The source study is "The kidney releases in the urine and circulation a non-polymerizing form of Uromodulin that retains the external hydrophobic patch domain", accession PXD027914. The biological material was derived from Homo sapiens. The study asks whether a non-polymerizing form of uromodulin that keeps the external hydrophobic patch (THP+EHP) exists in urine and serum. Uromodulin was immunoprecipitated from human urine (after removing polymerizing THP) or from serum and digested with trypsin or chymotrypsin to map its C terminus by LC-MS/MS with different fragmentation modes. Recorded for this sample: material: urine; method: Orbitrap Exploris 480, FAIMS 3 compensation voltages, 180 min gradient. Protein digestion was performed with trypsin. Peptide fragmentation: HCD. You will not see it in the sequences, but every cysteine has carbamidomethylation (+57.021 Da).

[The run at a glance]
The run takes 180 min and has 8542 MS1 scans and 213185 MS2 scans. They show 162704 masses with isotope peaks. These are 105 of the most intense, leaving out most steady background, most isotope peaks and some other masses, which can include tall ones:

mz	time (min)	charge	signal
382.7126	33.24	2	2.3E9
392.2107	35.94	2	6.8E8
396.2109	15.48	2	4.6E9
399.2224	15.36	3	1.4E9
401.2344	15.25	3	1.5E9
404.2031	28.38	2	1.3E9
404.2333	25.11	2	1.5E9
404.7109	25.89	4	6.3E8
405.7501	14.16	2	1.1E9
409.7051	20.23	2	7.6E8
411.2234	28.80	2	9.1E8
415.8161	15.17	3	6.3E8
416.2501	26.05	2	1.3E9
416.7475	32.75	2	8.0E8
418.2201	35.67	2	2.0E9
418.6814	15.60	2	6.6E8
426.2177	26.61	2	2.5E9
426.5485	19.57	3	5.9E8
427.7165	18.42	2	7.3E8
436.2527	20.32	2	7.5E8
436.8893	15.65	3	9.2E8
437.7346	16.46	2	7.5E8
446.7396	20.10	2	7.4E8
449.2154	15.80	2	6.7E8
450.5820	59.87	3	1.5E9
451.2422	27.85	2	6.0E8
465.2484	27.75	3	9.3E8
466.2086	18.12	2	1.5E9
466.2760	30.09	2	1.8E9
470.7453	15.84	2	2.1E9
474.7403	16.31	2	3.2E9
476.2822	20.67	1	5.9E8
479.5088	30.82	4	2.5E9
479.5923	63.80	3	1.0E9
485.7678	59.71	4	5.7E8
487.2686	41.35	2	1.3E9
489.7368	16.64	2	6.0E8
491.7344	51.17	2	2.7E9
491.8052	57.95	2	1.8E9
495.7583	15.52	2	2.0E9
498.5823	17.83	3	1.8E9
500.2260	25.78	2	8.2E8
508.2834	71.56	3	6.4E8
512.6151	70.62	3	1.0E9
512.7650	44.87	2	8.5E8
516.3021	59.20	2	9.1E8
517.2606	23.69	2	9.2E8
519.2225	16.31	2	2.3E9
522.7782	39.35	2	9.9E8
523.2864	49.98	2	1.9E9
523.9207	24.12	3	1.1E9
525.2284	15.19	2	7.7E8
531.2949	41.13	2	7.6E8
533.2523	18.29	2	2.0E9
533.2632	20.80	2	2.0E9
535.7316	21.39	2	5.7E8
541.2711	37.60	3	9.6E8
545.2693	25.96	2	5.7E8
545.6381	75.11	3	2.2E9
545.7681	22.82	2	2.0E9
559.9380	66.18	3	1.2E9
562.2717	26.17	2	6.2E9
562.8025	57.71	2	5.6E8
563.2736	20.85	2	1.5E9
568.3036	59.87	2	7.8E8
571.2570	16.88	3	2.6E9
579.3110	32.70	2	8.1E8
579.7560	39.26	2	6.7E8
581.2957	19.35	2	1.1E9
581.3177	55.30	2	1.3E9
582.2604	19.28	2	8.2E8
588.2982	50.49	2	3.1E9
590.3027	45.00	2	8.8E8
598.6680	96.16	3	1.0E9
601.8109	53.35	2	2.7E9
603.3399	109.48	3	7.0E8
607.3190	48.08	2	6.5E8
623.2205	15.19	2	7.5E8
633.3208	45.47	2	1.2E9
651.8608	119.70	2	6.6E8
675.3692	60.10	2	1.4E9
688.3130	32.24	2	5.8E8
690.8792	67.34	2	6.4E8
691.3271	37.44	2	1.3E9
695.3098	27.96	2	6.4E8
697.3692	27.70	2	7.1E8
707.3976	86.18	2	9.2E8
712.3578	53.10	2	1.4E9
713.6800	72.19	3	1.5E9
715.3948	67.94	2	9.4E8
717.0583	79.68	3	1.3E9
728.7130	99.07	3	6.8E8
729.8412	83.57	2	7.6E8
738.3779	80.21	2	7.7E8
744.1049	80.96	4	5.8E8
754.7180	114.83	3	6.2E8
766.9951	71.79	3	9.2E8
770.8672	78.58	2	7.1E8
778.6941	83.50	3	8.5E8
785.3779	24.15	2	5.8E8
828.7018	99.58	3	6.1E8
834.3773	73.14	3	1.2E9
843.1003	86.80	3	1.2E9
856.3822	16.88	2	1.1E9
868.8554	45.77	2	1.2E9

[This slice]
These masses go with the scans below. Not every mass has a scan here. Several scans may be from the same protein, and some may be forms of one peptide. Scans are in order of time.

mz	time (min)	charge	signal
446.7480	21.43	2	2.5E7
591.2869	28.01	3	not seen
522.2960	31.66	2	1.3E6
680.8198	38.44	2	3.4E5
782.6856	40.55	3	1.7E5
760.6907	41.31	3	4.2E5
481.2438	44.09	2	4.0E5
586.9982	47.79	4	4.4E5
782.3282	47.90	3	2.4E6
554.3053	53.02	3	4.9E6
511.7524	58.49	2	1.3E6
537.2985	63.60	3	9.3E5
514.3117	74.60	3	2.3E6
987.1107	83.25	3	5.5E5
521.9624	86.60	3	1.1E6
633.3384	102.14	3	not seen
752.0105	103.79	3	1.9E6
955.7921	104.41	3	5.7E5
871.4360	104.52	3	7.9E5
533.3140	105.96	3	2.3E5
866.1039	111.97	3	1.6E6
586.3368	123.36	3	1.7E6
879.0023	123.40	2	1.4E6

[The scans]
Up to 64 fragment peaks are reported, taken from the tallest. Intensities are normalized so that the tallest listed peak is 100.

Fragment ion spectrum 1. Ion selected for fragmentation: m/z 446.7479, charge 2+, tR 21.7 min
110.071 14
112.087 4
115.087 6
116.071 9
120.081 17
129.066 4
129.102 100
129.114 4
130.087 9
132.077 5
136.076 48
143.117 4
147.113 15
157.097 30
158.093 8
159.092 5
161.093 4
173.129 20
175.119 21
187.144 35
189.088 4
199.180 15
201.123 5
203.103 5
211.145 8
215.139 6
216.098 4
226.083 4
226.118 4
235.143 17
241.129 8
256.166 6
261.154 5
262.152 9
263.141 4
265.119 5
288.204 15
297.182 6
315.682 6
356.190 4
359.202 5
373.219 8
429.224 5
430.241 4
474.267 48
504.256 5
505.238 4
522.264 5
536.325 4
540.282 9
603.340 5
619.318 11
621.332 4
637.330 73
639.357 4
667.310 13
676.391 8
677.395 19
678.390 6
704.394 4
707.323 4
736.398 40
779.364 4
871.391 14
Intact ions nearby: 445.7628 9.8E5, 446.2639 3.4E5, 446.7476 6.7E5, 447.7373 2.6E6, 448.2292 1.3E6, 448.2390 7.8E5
Assignments: 116.071: y1, 373.219: y3, 474.267: y4, 637.330: y5, 736.398: y6, 157.097: b2, 256.166: b3, 356.190: y3-NH3, 619.318: y5-H2O, 129.102: a2, 203.103: internal TT, 235.143: internal VY-CO, 263.141: internal VY, 265.119: internal YT, 359.202: internal TTR, 522.264: internal YTTR, 112.087: R-NH3 immonium, 129.114: R immonium, 136.076: Y immonium
Possible identities:
1. GVVYTTRP (confidence 0.99)
From: Hemicentin-1 (HMCN1, Q96RW7)

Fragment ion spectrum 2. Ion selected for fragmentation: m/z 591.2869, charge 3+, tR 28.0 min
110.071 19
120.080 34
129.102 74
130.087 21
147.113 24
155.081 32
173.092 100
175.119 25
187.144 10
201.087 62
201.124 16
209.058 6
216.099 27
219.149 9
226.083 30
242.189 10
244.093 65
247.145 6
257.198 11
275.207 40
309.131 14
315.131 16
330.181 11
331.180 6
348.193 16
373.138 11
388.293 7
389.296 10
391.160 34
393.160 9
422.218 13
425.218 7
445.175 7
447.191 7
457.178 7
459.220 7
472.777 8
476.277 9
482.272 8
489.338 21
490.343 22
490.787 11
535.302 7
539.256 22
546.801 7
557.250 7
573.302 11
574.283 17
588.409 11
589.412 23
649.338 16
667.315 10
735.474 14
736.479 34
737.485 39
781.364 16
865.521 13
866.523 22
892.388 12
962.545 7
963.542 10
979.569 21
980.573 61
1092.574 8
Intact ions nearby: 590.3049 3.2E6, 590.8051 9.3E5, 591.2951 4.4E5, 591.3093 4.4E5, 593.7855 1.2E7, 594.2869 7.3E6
Assignments: 175.119: y1, 425.218: y3, 539.256: y4, 667.315: y5, 781.364: y6, 309.131: b3, 422.218: b4, 535.302: b5, 649.338: b6, 892.388: y7-NH3, 110.071: H immonium
Possible identities:
1. NGHLLNVDQNQNSYR (confidence 0.90)
From: Hemicentin-1 (HMCN1, Q96RW7)

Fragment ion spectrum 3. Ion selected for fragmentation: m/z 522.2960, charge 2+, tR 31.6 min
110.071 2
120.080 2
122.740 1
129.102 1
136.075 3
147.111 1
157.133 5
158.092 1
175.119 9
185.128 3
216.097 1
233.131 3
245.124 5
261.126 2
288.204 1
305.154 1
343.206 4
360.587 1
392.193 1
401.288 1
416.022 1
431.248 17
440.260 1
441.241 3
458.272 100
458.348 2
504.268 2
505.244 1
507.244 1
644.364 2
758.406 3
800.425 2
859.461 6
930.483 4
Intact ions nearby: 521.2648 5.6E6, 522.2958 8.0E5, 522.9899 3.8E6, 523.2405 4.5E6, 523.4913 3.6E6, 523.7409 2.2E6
Assignments: 175.119: y1, 288.204: y2, 401.288: y3, 644.364: y5, 758.406: y6, 859.461: y7, 930.483: y8, 185.128: b2, 158.092: y1-NH3, 157.133: a2
Possible identities:
1. IATNQDLIR (confidence 0.99)
From: Hemicentin-1 (HMCN1, Q96RW7)

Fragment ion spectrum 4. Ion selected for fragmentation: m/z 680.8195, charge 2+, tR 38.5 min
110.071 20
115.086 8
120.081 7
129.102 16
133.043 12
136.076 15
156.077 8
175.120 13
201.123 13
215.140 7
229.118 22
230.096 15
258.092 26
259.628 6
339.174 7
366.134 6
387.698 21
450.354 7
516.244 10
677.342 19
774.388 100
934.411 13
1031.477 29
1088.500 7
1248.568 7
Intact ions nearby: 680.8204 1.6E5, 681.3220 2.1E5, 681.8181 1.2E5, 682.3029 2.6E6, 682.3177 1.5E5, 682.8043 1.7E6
Assignments: 175.120: y1, 677.342: y5, 339.174: y5²⁺, 774.388: y6, 387.698: y6²⁺, 934.411: y7, 1031.477: y8, 516.244: y8²⁺, 229.118: b2, 201.123: a2, 230.096: internal PC-CO, 258.092: internal PC, 133.043: C(cam) immonium, 136.076: Y immonium
Possible identities:
1. IDTPCPPNYQR (confidence 0.99)
From: Hemicentin-1 (HMCN1, Q96RW7)

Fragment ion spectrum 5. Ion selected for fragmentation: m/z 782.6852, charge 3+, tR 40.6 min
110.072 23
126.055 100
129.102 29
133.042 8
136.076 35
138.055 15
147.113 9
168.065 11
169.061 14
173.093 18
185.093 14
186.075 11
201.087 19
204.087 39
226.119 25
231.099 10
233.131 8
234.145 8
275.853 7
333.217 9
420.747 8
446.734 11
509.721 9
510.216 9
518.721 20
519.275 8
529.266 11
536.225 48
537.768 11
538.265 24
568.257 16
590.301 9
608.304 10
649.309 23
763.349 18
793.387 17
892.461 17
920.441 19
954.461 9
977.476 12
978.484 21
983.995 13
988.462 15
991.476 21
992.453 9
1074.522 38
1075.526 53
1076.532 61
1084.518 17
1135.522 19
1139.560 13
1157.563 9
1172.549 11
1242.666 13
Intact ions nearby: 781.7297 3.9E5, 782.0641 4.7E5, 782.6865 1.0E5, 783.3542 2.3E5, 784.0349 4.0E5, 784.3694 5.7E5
Assignments: 147.113: y1, 234.145: y2, 333.217: y3, 519.275: y5, 920.441: y9, 991.476: y10, 201.087: b2, 129.102: y1-H2O, 173.093: a2, 133.042: C(cam) immonium, 136.076: Y immonium
Possible identities:
1. AETEDSGKYTCIASNEAGEVSK (confidence 0.90)
From: Hemicentin-1 (HMCN1, Q96RW7)
Probable second peptide in the scan: GQPREPQVYTLPPSREEMTK (3+, m/z 781.73): 793.387: y6, 892.461: b8, 977.476: y8, 1074.522: y9

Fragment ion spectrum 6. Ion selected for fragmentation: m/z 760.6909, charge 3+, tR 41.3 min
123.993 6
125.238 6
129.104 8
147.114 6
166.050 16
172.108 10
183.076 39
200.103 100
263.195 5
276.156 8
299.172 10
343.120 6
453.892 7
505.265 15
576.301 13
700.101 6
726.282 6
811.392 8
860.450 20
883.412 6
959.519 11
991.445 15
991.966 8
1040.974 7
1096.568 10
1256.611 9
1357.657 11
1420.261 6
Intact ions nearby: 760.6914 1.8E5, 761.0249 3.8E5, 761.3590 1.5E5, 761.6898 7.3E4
Assignments: 147.114: y1, 276.156: y2, 505.265: y5, 576.301: y6, 860.450: y9, 959.519: y10, 1096.568: y11, 1256.611: y12, 1357.657: y13, 811.392: y15²⁺, 991.445: y19²⁺, 1040.974: y20²⁺, 200.103: b2, 299.172: b3, 129.104: y1-H2O, 183.076: b2-NH3, 172.108: a2
Possible identities:
1. AQVSDSATYTCHVANVAGTAEK (confidence 0.99)
From: Hemicentin-1 (HMCN1, Q96RW7)

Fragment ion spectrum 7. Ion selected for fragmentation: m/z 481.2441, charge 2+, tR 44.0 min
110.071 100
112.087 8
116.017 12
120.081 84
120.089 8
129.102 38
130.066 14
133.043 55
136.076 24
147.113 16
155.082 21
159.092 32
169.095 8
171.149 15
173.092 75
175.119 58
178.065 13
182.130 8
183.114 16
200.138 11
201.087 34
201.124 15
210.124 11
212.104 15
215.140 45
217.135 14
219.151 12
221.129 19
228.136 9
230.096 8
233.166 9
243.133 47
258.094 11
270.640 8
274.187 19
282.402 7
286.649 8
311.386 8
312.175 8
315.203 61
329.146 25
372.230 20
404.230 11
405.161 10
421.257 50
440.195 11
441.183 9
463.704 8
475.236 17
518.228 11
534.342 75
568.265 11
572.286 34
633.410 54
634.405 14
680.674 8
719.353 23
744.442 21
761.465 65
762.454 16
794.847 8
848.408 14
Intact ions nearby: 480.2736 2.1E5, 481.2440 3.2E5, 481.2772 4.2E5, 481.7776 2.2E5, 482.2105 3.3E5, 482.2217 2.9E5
Assignments: 147.113: y1, 315.203: y3, 475.236: y4, 572.286: y5, 286.649: y5²⁺, 719.353: y6, 848.408: y7, 243.133: b2, 129.102: y1-H2O, 200.138: y2-H2O, 201.124: y2-NH3, 215.140: a2, 405.161: internal FPC, 120.081: F immonium, 133.043: C(cam) immonium
Possible identities:
1. IEFPCPAK (confidence 0.99)
From: Hemicentin-1 (HMCN1, Q96RW7)

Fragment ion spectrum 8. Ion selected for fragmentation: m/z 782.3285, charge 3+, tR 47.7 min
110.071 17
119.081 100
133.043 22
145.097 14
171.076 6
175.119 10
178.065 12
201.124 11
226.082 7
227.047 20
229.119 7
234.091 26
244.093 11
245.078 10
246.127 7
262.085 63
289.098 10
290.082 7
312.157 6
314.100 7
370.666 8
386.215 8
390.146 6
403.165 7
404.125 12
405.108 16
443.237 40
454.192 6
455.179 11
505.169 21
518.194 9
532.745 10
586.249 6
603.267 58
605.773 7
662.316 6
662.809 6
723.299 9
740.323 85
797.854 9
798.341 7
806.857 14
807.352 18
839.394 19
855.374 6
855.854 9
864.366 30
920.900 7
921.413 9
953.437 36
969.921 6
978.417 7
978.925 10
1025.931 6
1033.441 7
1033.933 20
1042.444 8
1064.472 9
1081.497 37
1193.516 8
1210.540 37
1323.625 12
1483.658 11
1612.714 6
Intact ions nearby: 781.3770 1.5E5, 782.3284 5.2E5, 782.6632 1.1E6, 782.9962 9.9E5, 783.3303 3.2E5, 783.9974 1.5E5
Assignments: 175.119: y1, 386.215: y3, 443.237: y4, 603.267: y5, 740.323: y6, 370.666: y6²⁺, 839.394: y7, 953.437: y8, 1081.497: y9, 1210.540: y10, 605.773: y10²⁺, 1323.625: y11, 662.316: y11²⁺, 1483.658: y12, 1612.714: y13, 806.857: y13²⁺, 864.366: y14²⁺, 920.900: y15²⁺, 978.417: y16²⁺, 1042.444: y17²⁺, 262.085: b2, 390.146: b3, 505.169: b4, 723.299: y6-NH3, 1064.472: y9-NH3, 532.745: y9-NH3²⁺, 1193.516: y10-NH3, 797.854: y13-H2O²⁺, 798.341: y13-NH3²⁺, 855.854: y14-NH3²⁺, 1033.441: y17-H2O²⁺, 1033.933: y17-NH3²⁺, 234.091: a2, 201.124: internal DI-CO, 229.119: internal DI, 244.093: internal QD, 245.078: internal DE, 289.098: internal CQ, 290.082: internal EC, 403.165: internal ECL, 404.125: internal CQD, 405.108: internal DEC, 518.194: internal IDEC, 110.071: H immonium, 133.043: C(cam) immonium, 807.352: y13²⁺+i, 978.925: y16²⁺+i
Possible identities:
1. TCQDIDECLEQNVHCGPNR (confidence 0.99)
From: Hemicentin-1 (HMCN1, Q96RW7)

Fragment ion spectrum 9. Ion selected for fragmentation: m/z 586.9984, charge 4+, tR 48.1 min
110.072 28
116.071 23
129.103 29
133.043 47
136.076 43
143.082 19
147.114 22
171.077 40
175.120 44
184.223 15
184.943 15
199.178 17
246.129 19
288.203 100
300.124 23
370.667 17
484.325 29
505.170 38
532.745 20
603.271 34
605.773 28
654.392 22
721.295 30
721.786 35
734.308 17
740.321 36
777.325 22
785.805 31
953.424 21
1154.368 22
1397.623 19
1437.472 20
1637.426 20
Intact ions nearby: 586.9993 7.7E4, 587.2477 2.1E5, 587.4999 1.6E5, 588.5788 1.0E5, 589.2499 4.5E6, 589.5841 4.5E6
The same neutral mass as scan 8, in a different charge state and at about the same time. Shared peaks include scan 8's b4, y1, y5, y6, y6²⁺, y8 and y10²⁺.
Assignments: 175.120: y1, 603.271: y5, 740.321: y6, 370.667: y6²⁺, 953.424: y8, 605.773: y10²⁺, 505.170: b4, 532.745: y9-NH3²⁺, 110.072: H immonium, 133.043: C(cam) immonium
Possible identities:
1. TCQDIDECLEQNVHCGPNR (confidence 0.90)
From: Hemicentin-1 (HMCN1, Q96RW7)

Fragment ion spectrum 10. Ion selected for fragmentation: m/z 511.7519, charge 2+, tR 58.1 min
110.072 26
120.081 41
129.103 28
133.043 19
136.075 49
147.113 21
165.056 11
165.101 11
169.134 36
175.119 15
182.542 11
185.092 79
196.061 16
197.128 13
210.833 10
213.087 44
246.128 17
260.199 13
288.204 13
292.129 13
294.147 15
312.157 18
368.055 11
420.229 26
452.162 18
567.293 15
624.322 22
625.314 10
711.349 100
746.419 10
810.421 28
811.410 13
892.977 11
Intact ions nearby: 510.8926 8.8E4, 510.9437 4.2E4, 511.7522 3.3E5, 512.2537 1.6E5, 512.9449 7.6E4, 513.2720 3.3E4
Assignments: 147.113: y1, 260.199: y2, 420.229: y3, 567.293: y4, 624.322: y5, 711.349: y6, 810.421: y7, 213.087: b2, 312.157: b3, 129.103: y1-H2O, 294.147: b3-H2O, 185.092: a2, 169.134: internal PV-CO, 197.128: internal PV, 292.129: internal SGF, 452.162: internal SGFC, 120.081: F immonium, 133.043: C(cam) immonium
Possible identities:
1. DPVSGFCLK (confidence 0.99)
From: Hemicentin-1 (HMCN1, Q96RW7)

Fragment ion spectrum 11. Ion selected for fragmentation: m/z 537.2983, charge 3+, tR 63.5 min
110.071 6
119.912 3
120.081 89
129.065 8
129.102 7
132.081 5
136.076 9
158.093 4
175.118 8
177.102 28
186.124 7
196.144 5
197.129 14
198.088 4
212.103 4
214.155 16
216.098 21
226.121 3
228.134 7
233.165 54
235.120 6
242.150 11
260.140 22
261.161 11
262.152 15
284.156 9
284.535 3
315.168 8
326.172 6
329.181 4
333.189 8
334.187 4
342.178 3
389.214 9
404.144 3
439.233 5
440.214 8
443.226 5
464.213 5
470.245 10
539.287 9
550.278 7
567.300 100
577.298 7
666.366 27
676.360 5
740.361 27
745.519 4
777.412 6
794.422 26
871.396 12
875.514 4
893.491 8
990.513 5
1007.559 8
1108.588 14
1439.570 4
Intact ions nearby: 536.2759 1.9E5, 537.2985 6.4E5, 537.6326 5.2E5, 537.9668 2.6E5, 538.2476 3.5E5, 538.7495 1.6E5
Assignments: 175.118: y1, 333.189: y3, 470.245: y4, 567.300: y5, 284.156: y5²⁺, 666.366: y6, 794.422: y7, 893.491: y8, 1108.588: y10, 261.161: b2, 389.214: b3, 158.093: y1-NH3, 550.278: y5-NH3, 777.412: y7-NH3, 990.513: y9-NH3, 233.165: a2, 197.129: internal VP, 198.088: internal TN-H2O, 214.155: internal LQ-CO, 216.098: internal TN, 228.134: internal VQ, 235.120: internal PH, 242.150: internal LQ, 329.181: internal ITN, 334.187: internal VPH, 342.178: internal NVQ, 443.226: internal TNVQ, 110.071: H immonium, 120.081: F immonium
Possible identities:
1. FLQITNVQVPHTGR (confidence 0.99)
From: Hemicentin-1 (HMCN1, Q96RW7)

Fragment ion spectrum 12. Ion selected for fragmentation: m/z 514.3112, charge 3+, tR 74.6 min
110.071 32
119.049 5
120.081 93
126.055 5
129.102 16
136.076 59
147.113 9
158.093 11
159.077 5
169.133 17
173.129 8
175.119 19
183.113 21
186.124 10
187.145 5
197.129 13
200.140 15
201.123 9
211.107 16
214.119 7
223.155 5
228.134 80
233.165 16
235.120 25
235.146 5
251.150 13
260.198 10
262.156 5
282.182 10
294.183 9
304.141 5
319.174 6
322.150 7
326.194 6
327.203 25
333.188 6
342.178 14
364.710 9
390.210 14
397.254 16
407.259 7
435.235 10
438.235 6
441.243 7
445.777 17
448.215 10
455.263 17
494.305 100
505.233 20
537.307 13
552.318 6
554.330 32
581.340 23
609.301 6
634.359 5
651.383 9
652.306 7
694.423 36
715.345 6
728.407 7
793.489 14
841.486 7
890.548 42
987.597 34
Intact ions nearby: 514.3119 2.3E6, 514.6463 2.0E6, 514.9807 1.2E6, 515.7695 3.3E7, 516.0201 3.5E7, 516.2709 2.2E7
Assignments: 147.113: y1, 260.198: y2, 397.254: y3, 494.305: y4, 581.340: y5, 694.423: y6, 793.489: y7, 890.548: y8, 445.777: y8²⁺, 987.597: y9, 228.134: b2, 327.203: b3, 455.263: b4, 554.330: b5, 651.383: b6, 129.102: y1-H2O, 211.107: b2-NH3, 438.235: b4-NH3, 537.307: b5-NH3, 634.359: b6-NH3, 200.140: a2, 169.133: internal VP-CO, 173.129: internal IS-CO, 183.113: internal IS-H2O, 186.124: internal NV-CO, 197.129: internal VP, 201.123: internal IS, 214.119: internal NV, 223.155: internal HL-CO, 235.120: internal PH, 251.150: internal HL, 294.183: internal VPP, 304.141: internal SPH-H2O, 322.150: internal SPH, 342.178: internal NVQ, 435.235: internal ISPH, 441.243: internal NVQV, 110.071: H immonium
Possible identities:
1. LNVQVPPVISPHLK (confidence 0.99)
From: Hemicentin-1 (HMCN1, Q96RW7)

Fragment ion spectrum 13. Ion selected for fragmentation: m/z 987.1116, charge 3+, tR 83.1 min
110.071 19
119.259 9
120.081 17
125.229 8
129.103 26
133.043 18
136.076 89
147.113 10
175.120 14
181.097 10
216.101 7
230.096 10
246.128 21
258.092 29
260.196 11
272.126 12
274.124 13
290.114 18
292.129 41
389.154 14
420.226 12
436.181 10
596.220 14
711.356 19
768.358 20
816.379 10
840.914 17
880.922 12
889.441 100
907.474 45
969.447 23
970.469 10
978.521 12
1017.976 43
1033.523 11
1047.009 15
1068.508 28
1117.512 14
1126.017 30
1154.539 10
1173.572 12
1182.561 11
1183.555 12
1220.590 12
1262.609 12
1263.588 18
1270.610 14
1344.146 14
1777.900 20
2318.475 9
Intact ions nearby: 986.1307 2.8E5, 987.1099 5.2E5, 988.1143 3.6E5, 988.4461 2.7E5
Against scan 10, this peptide measures about 1936.82 Da heavier. The peaks in common include that scan's y1, y2, y3 and y6.
Assignments: 147.113: y1, 260.196: y2, 420.226: y3, 711.356: y6, 907.474: y8, 840.914: y14²⁺, 1777.900: y15, 889.441: y15²⁺, 969.447: y16²⁺, 1017.976: y17²⁺, 1068.508: y18²⁺, 1126.017: y19²⁺, 1182.561: y20²⁺, 436.181: b4, 596.220: b5, 129.103: y1-H2O, 880.922: y15-NH3²⁺, 1117.512: y19-NH3²⁺, 1173.572: y20-H2O²⁺, 290.114: b3-H2O, 230.096: internal PC-CO, 246.128: internal CI-CO, 258.092: internal PC, 274.124: internal CI, 292.129: internal YQ, 120.081: F immonium, 133.043: C(cam) immonium, 136.076: Y immonium
Possible identities:
1. GSYQCIDTPCPPNYQRDPVSGFCLK (confidence 0.99)
From: Hemicentin-1 (HMCN1, Q96RW7)

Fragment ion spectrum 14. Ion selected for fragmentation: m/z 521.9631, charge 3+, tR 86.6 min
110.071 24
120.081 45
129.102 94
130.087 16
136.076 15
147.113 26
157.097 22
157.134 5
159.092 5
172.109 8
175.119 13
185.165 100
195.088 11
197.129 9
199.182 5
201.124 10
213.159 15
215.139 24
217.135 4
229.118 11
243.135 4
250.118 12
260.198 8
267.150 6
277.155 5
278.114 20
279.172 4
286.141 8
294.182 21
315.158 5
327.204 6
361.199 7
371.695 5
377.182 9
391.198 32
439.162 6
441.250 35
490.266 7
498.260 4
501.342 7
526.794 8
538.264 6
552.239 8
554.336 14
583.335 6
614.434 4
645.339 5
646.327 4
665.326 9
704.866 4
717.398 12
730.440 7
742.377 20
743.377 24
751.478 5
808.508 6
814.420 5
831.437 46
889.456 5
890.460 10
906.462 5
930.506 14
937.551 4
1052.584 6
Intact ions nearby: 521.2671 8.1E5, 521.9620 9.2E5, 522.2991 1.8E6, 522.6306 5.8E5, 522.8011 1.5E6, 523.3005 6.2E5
Assignments: 147.113: y1, 260.198: y2, 501.342: y4, 614.434: y5, 751.478: y6, 808.508: y7, 937.551: y8, 1052.584: y9, 526.794: y9²⁺, 583.335: y10²⁺, 157.097: b2, 286.141: b3, 130.087: y1-NH3, 129.102: a2, 439.162: internal DEGH, 110.071: H immonium
Possible identities:
1. GVEILDEGHILQLK (confidence 0.99)
From: Hemicentin-1 (HMCN1, Q96RW7)

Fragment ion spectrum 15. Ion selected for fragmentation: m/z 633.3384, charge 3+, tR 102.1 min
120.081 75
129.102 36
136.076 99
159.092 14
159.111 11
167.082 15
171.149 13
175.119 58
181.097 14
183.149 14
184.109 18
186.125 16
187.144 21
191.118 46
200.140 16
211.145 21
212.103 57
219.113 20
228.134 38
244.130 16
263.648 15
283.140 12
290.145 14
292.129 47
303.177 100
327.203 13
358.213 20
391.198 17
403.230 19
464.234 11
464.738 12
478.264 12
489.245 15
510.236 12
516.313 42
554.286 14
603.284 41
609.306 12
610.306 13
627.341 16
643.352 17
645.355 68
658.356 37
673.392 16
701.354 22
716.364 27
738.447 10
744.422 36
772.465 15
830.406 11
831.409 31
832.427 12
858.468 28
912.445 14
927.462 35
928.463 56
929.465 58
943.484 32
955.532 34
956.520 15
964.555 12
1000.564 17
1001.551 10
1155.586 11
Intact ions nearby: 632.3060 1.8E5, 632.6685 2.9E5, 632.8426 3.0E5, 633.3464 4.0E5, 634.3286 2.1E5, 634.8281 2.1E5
Assignments: 175.119: y1, 290.145: y2, 403.230: y3, 516.313: y4, 645.355: y5, 744.422: y6, 858.468: y7, 478.264: y8²⁺, 658.356: b6, 943.484: b9, 283.140: b3-H2O, 358.213: internal PLF, 120.081: F immonium
Possible identities:
1. DGKPLFLGDPNVELLDR (confidence 0.99)
From: Hemicentin-1 (HMCN1, Q96RW7)

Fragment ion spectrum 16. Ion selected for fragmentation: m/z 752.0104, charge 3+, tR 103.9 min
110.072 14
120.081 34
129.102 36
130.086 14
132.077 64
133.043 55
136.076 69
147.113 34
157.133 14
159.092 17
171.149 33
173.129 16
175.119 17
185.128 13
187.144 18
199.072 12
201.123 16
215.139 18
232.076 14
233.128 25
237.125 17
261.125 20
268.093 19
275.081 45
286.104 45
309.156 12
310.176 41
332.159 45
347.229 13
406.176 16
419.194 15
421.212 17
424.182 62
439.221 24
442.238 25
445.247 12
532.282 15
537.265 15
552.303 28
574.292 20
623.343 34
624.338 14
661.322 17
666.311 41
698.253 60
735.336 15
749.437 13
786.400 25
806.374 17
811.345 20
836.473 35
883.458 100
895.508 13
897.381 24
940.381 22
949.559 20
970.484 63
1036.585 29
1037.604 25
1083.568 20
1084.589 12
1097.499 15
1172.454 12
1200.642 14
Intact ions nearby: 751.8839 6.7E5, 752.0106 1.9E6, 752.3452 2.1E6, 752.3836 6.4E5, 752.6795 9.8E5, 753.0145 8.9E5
Assignments: 147.113: y1, 310.176: y2, 439.221: y3, 552.303: y4, 623.343: y5, 786.400: y6, 883.458: y7, 442.238: y7²⁺, 970.484: y8, 1083.568: y9, 275.081: b2, 698.253: b6, 811.345: b7, 940.381: b8, 129.102: y1-H2O, 130.086: y1-NH3, 421.212: y3-H2O, 309.156: internal PPN, 332.159: internal PYA, 419.194: internal SPYA, 424.182: internal PPND, 445.247: internal PYAL, 537.265: internal PPNDL, 574.292: internal PYALE, 666.311: internal PPNDLE, 133.043: C(cam) immonium, 136.076: Y immonium
Possible identities:
1. NCPPNDLECALSPYALEYK (confidence 0.99)
From: Hemicentin-1 (HMCN1, Q96RW7)
Probable second peptide in the scan: DSTYSLSSTLTLSK (2+, m/z 751.88): 347.229: y3, 749.437: y7, 836.473: y8, 949.559: y9, 1036.585: y10

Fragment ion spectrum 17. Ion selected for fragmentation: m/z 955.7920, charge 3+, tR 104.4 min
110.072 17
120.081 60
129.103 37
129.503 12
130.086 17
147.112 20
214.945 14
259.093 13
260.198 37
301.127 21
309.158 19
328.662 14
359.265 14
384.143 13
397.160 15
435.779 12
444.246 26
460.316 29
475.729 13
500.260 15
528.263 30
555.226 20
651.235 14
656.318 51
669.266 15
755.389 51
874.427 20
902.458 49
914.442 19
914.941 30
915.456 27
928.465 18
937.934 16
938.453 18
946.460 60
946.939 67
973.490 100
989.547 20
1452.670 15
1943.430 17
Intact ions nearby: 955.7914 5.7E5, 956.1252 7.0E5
Assignments: 147.112: y1, 260.198: y2, 359.265: y3, 460.316: y4, 989.547: y9, 1452.670: y13, 946.460: y17²⁺, 301.127: b2, 528.263: b4, 656.318: b5, 328.662: b5²⁺, 755.389: b6, 902.458: b7, 973.490: b8, 129.103: y1-H2O, 130.086: y1-NH3, 914.442: y17-CH4SO²⁺, 937.934: y17-NH3²⁺, 397.160: b3-H2O, 500.260: a4, 259.093: internal EE, 309.158: internal PPN, 555.226: internal PPNMD, 669.266: internal PPNMDN, 110.072: H immonium, 120.081: F immonium, 914.941: y17-CH4SO²⁺+i
Possible identities:
1. HYNLQVFAPPNMDNSM(+15.99)GTEEITVLK via the M+1 peak (confidence 0.85)
2. HYNLQVFAPPNM(+15.99)DNSMGTEEITVLK via the M+1 peak (confidence 0.10)
From: Hemicentin-1 (HMCN1, Q96RW7)

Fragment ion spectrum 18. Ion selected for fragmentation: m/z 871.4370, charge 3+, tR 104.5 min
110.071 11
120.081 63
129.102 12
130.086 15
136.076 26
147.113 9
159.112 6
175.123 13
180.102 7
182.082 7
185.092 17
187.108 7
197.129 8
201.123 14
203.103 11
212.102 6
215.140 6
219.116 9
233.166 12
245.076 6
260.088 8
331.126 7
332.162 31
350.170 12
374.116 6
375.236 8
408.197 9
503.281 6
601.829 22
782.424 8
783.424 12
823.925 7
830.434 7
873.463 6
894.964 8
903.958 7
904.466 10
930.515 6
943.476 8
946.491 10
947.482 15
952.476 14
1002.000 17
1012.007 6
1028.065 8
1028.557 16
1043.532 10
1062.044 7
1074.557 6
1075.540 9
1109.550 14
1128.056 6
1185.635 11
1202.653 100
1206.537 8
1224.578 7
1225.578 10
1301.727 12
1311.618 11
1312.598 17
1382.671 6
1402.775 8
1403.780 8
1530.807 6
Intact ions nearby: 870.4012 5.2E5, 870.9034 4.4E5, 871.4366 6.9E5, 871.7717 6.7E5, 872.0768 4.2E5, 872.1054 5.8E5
Assignments: 147.113: y1, 503.281: y4, 1202.653: y10, 601.829: y10²⁺, 1301.727: y11, 1402.775: y12, 1530.807: y13, 830.434: y14²⁺, 894.964: y15²⁺, 952.476: y16²⁺, 1002.000: y17²⁺, 1075.540: y18²⁺, 203.103: b2, 350.170: b3, 129.102: y1-H2O, 130.086: y1-NH3, 1185.635: y10-NH3, 943.476: y16-H2O²⁺, 1043.532: y18-CH4SO²⁺, 185.092: b2-H2O, 332.162: b3-H2O, 1224.578: b21-H2O²⁺, 197.129: internal VP, 201.123: internal TV, 245.076: internal DE, 374.116: internal DEE, 408.197: internal FLM(+15.99), 120.081: F immonium, 1403.780: y12+i
Possible identities:
1. TTFLM(+15.99)VDEEQTVPFALRDENLK (confidence 0.99)
From: Hemicentin-1 (HMCN1, Q96RW7)

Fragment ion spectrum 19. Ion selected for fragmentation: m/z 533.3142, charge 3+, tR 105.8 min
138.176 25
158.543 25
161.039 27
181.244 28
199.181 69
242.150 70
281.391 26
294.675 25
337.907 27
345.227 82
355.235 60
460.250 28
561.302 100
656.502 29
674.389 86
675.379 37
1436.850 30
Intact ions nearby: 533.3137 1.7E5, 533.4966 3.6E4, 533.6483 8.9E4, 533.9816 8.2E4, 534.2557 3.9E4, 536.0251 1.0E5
Assignments: 345.227: y3, 460.250: y4, 561.302: y5, 674.389: y6, 355.235: b3, 199.181: a2, 242.150: internal LQ
Possible identities:
1. ILQILNTQITDIGR (confidence 0.90)
From: Hemicentin-1 (HMCN1, Q96RW7)

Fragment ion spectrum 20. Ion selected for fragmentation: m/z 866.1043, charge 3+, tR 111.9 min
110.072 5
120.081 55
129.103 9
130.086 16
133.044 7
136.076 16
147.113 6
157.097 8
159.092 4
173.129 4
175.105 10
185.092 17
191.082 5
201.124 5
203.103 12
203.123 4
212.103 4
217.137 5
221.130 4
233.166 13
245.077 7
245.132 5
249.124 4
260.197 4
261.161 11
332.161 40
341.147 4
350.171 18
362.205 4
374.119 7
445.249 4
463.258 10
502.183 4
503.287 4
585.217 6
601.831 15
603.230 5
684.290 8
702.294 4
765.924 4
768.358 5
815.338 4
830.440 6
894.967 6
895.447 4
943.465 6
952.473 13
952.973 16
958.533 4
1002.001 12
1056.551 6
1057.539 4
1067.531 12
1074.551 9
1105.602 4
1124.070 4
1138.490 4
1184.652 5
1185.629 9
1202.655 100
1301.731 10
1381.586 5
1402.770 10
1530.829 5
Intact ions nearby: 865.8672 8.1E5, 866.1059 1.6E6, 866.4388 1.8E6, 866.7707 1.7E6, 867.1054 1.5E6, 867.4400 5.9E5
Compared with scan 18, this peptide measures about 16.00 Da lighter. Shared peaks include scan 18's y10²⁺, y11, y12, y13, y14²⁺, y15²⁺, y16²⁺ and y17²⁺. Shifted by that mass, divided by the ion's charge: scan 18's y18²⁺ to 1067.531.
Assignments: 147.113: y1, 260.197: y2, 503.287: y4, 958.533: y8, 1105.602: y9, 1202.655: y10, 601.831: y10²⁺, 1301.731: y11, 1402.770: y12, 1530.829: y13, 765.924: y13²⁺, 830.440: y14²⁺, 894.967: y15²⁺, 952.473: y16²⁺, 1002.001: y17²⁺, 1067.531: y18²⁺, 1124.070: y19²⁺, 203.103: b2, 350.171: b3, 463.258: b4, 129.103: y1-H2O, 130.086: y1-NH3, 1184.652: y10-H2O, 1185.629: y10-NH3, 943.465: y16-H2O²⁺, 185.092: b2-H2O, 332.161: b3-H2O, 445.249: b4-H2O, 175.105: a2, 173.129: internal TV-CO, 201.124: internal TV, 217.137: internal LM-CO, 221.130: internal TF-CO, 233.166: internal FL-CO, 245.077: internal DE, 245.132: internal LM, 249.124: internal TF, 261.161: internal FL, 362.205: internal TFL, 374.119: internal DEE, 502.183: internal DEEQ, 120.081: F immonium, 952.973: y16²⁺+i
Possible identities:
1. TTFLMVDEEQTVPFALRDENLK (confidence 0.99)
From: Hemicentin-1 (HMCN1, Q96RW7)

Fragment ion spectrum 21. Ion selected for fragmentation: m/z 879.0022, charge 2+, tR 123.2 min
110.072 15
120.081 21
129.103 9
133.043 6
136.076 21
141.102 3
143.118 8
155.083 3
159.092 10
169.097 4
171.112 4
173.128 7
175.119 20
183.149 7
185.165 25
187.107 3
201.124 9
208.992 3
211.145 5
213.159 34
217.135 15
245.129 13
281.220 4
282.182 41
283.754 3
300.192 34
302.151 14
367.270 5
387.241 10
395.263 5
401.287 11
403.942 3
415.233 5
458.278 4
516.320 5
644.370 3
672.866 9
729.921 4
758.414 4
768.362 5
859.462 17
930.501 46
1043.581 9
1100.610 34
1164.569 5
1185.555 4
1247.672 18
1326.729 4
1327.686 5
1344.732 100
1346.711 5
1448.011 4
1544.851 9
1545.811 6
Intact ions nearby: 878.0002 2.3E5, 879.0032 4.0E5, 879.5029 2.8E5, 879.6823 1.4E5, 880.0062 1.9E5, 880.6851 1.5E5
Against scan 3, the neutral mass is about 713.41 Da heavier. Shared peaks include that scan's y1, y3, y5, y6, y7 and y8.
Assignments: 175.119: y1, 401.287: y3, 516.320: y4, 644.370: y5, 758.414: y6, 859.462: y7, 930.501: y8, 1043.581: y9, 1100.610: y10, 1247.672: y11, 1344.732: y12, 672.866: y12²⁺, 1544.851: y14, 213.159: b2, 300.192: b3, 1326.729: y12-H2O, 1327.686: y12-NH3, 282.182: b3-H2O, 395.263: b4-H2O, 185.165: a2, 143.118: internal GI-CO, 169.097: internal VS-H2O, 171.112: internal GI, 173.128: internal SL-CO, 183.149: internal LP-CO, 187.107: internal VS, 201.124: internal SL, 211.145: internal LP, 217.135: internal PF-CO, 245.129: internal PF, 302.151: internal PFG, 415.233: internal LPFG, 120.081: F immonium
Possible identities:
1. LVSLPFGIATNQDLIR (confidence 0.99)
From: Hemicentin-1 (HMCN1, Q96RW7)

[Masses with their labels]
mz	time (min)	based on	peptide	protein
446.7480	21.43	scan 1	GVVYTTRP	HMCN1
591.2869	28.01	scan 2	NGHLLNVDQNQNSYR	HMCN1
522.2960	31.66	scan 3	IATNQDLIR	HMCN1
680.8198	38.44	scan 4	IDTPCPPNYQR	HMCN1
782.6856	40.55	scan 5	AETEDSGKYTCIASNEAGEVSK	HMCN1
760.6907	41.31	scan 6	AQVSDSATYTCHVANVAGTAEK	HMCN1
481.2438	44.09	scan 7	IEFPCPAK	HMCN1
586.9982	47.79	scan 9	TCQDIDECLEQNVHCGPNR	HMCN1
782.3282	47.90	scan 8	TCQDIDECLEQNVHCGPNR	HMCN1
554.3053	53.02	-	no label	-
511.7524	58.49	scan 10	DPVSGFCLK	HMCN1
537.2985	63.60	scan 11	FLQITNVQVPHTGR	HMCN1
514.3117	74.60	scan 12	LNVQVPPVISPHLK	HMCN1
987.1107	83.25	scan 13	GSYQCIDTPCPPNYQRDPVSGFCLK	HMCN1
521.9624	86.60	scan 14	GVEILDEGHILQLK	HMCN1
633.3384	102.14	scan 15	DGKPLFLGDPNVELLDR	HMCN1
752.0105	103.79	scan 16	NCPPNDLECALSPYALEYK	HMCN1
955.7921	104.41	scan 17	HYNLQVFAPPNMDNSM(+15.99)GTEEITVLK via the M+1 peak (site uncertain)	HMCN1
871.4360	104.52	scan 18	TTFLM(+15.99)VDEEQTVPFALRDENLK	HMCN1
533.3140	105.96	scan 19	ILQILNTQITDIGR	HMCN1
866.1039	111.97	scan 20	TTFLMVDEEQTVPFALRDENLK	HMCN1
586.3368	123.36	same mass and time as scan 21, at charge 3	LVSLPFGIATNQDLIR	HMCN1
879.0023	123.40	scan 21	LVSLPFGIATNQDLIR	HMCN1

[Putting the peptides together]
- Scans 1, 2, 3, 4, 5, 6, 7, 8, 9, 10, 11, 12, 13, 14, 15, 16, 17, 18, 19, 20 and 21: 19 peptides of Hemicentin-1 (HMCN1, Q96RW7). These scans cover residues 1284-1291, 1490-1506, 1608-1629, 2338-2351, 2534-2547, 2927-2940, 3425-3449, 3496-3517, 3840-3854, 4073-4086, 5469-5487, 5494-5553 and 5567-5596 of its 5635 residues.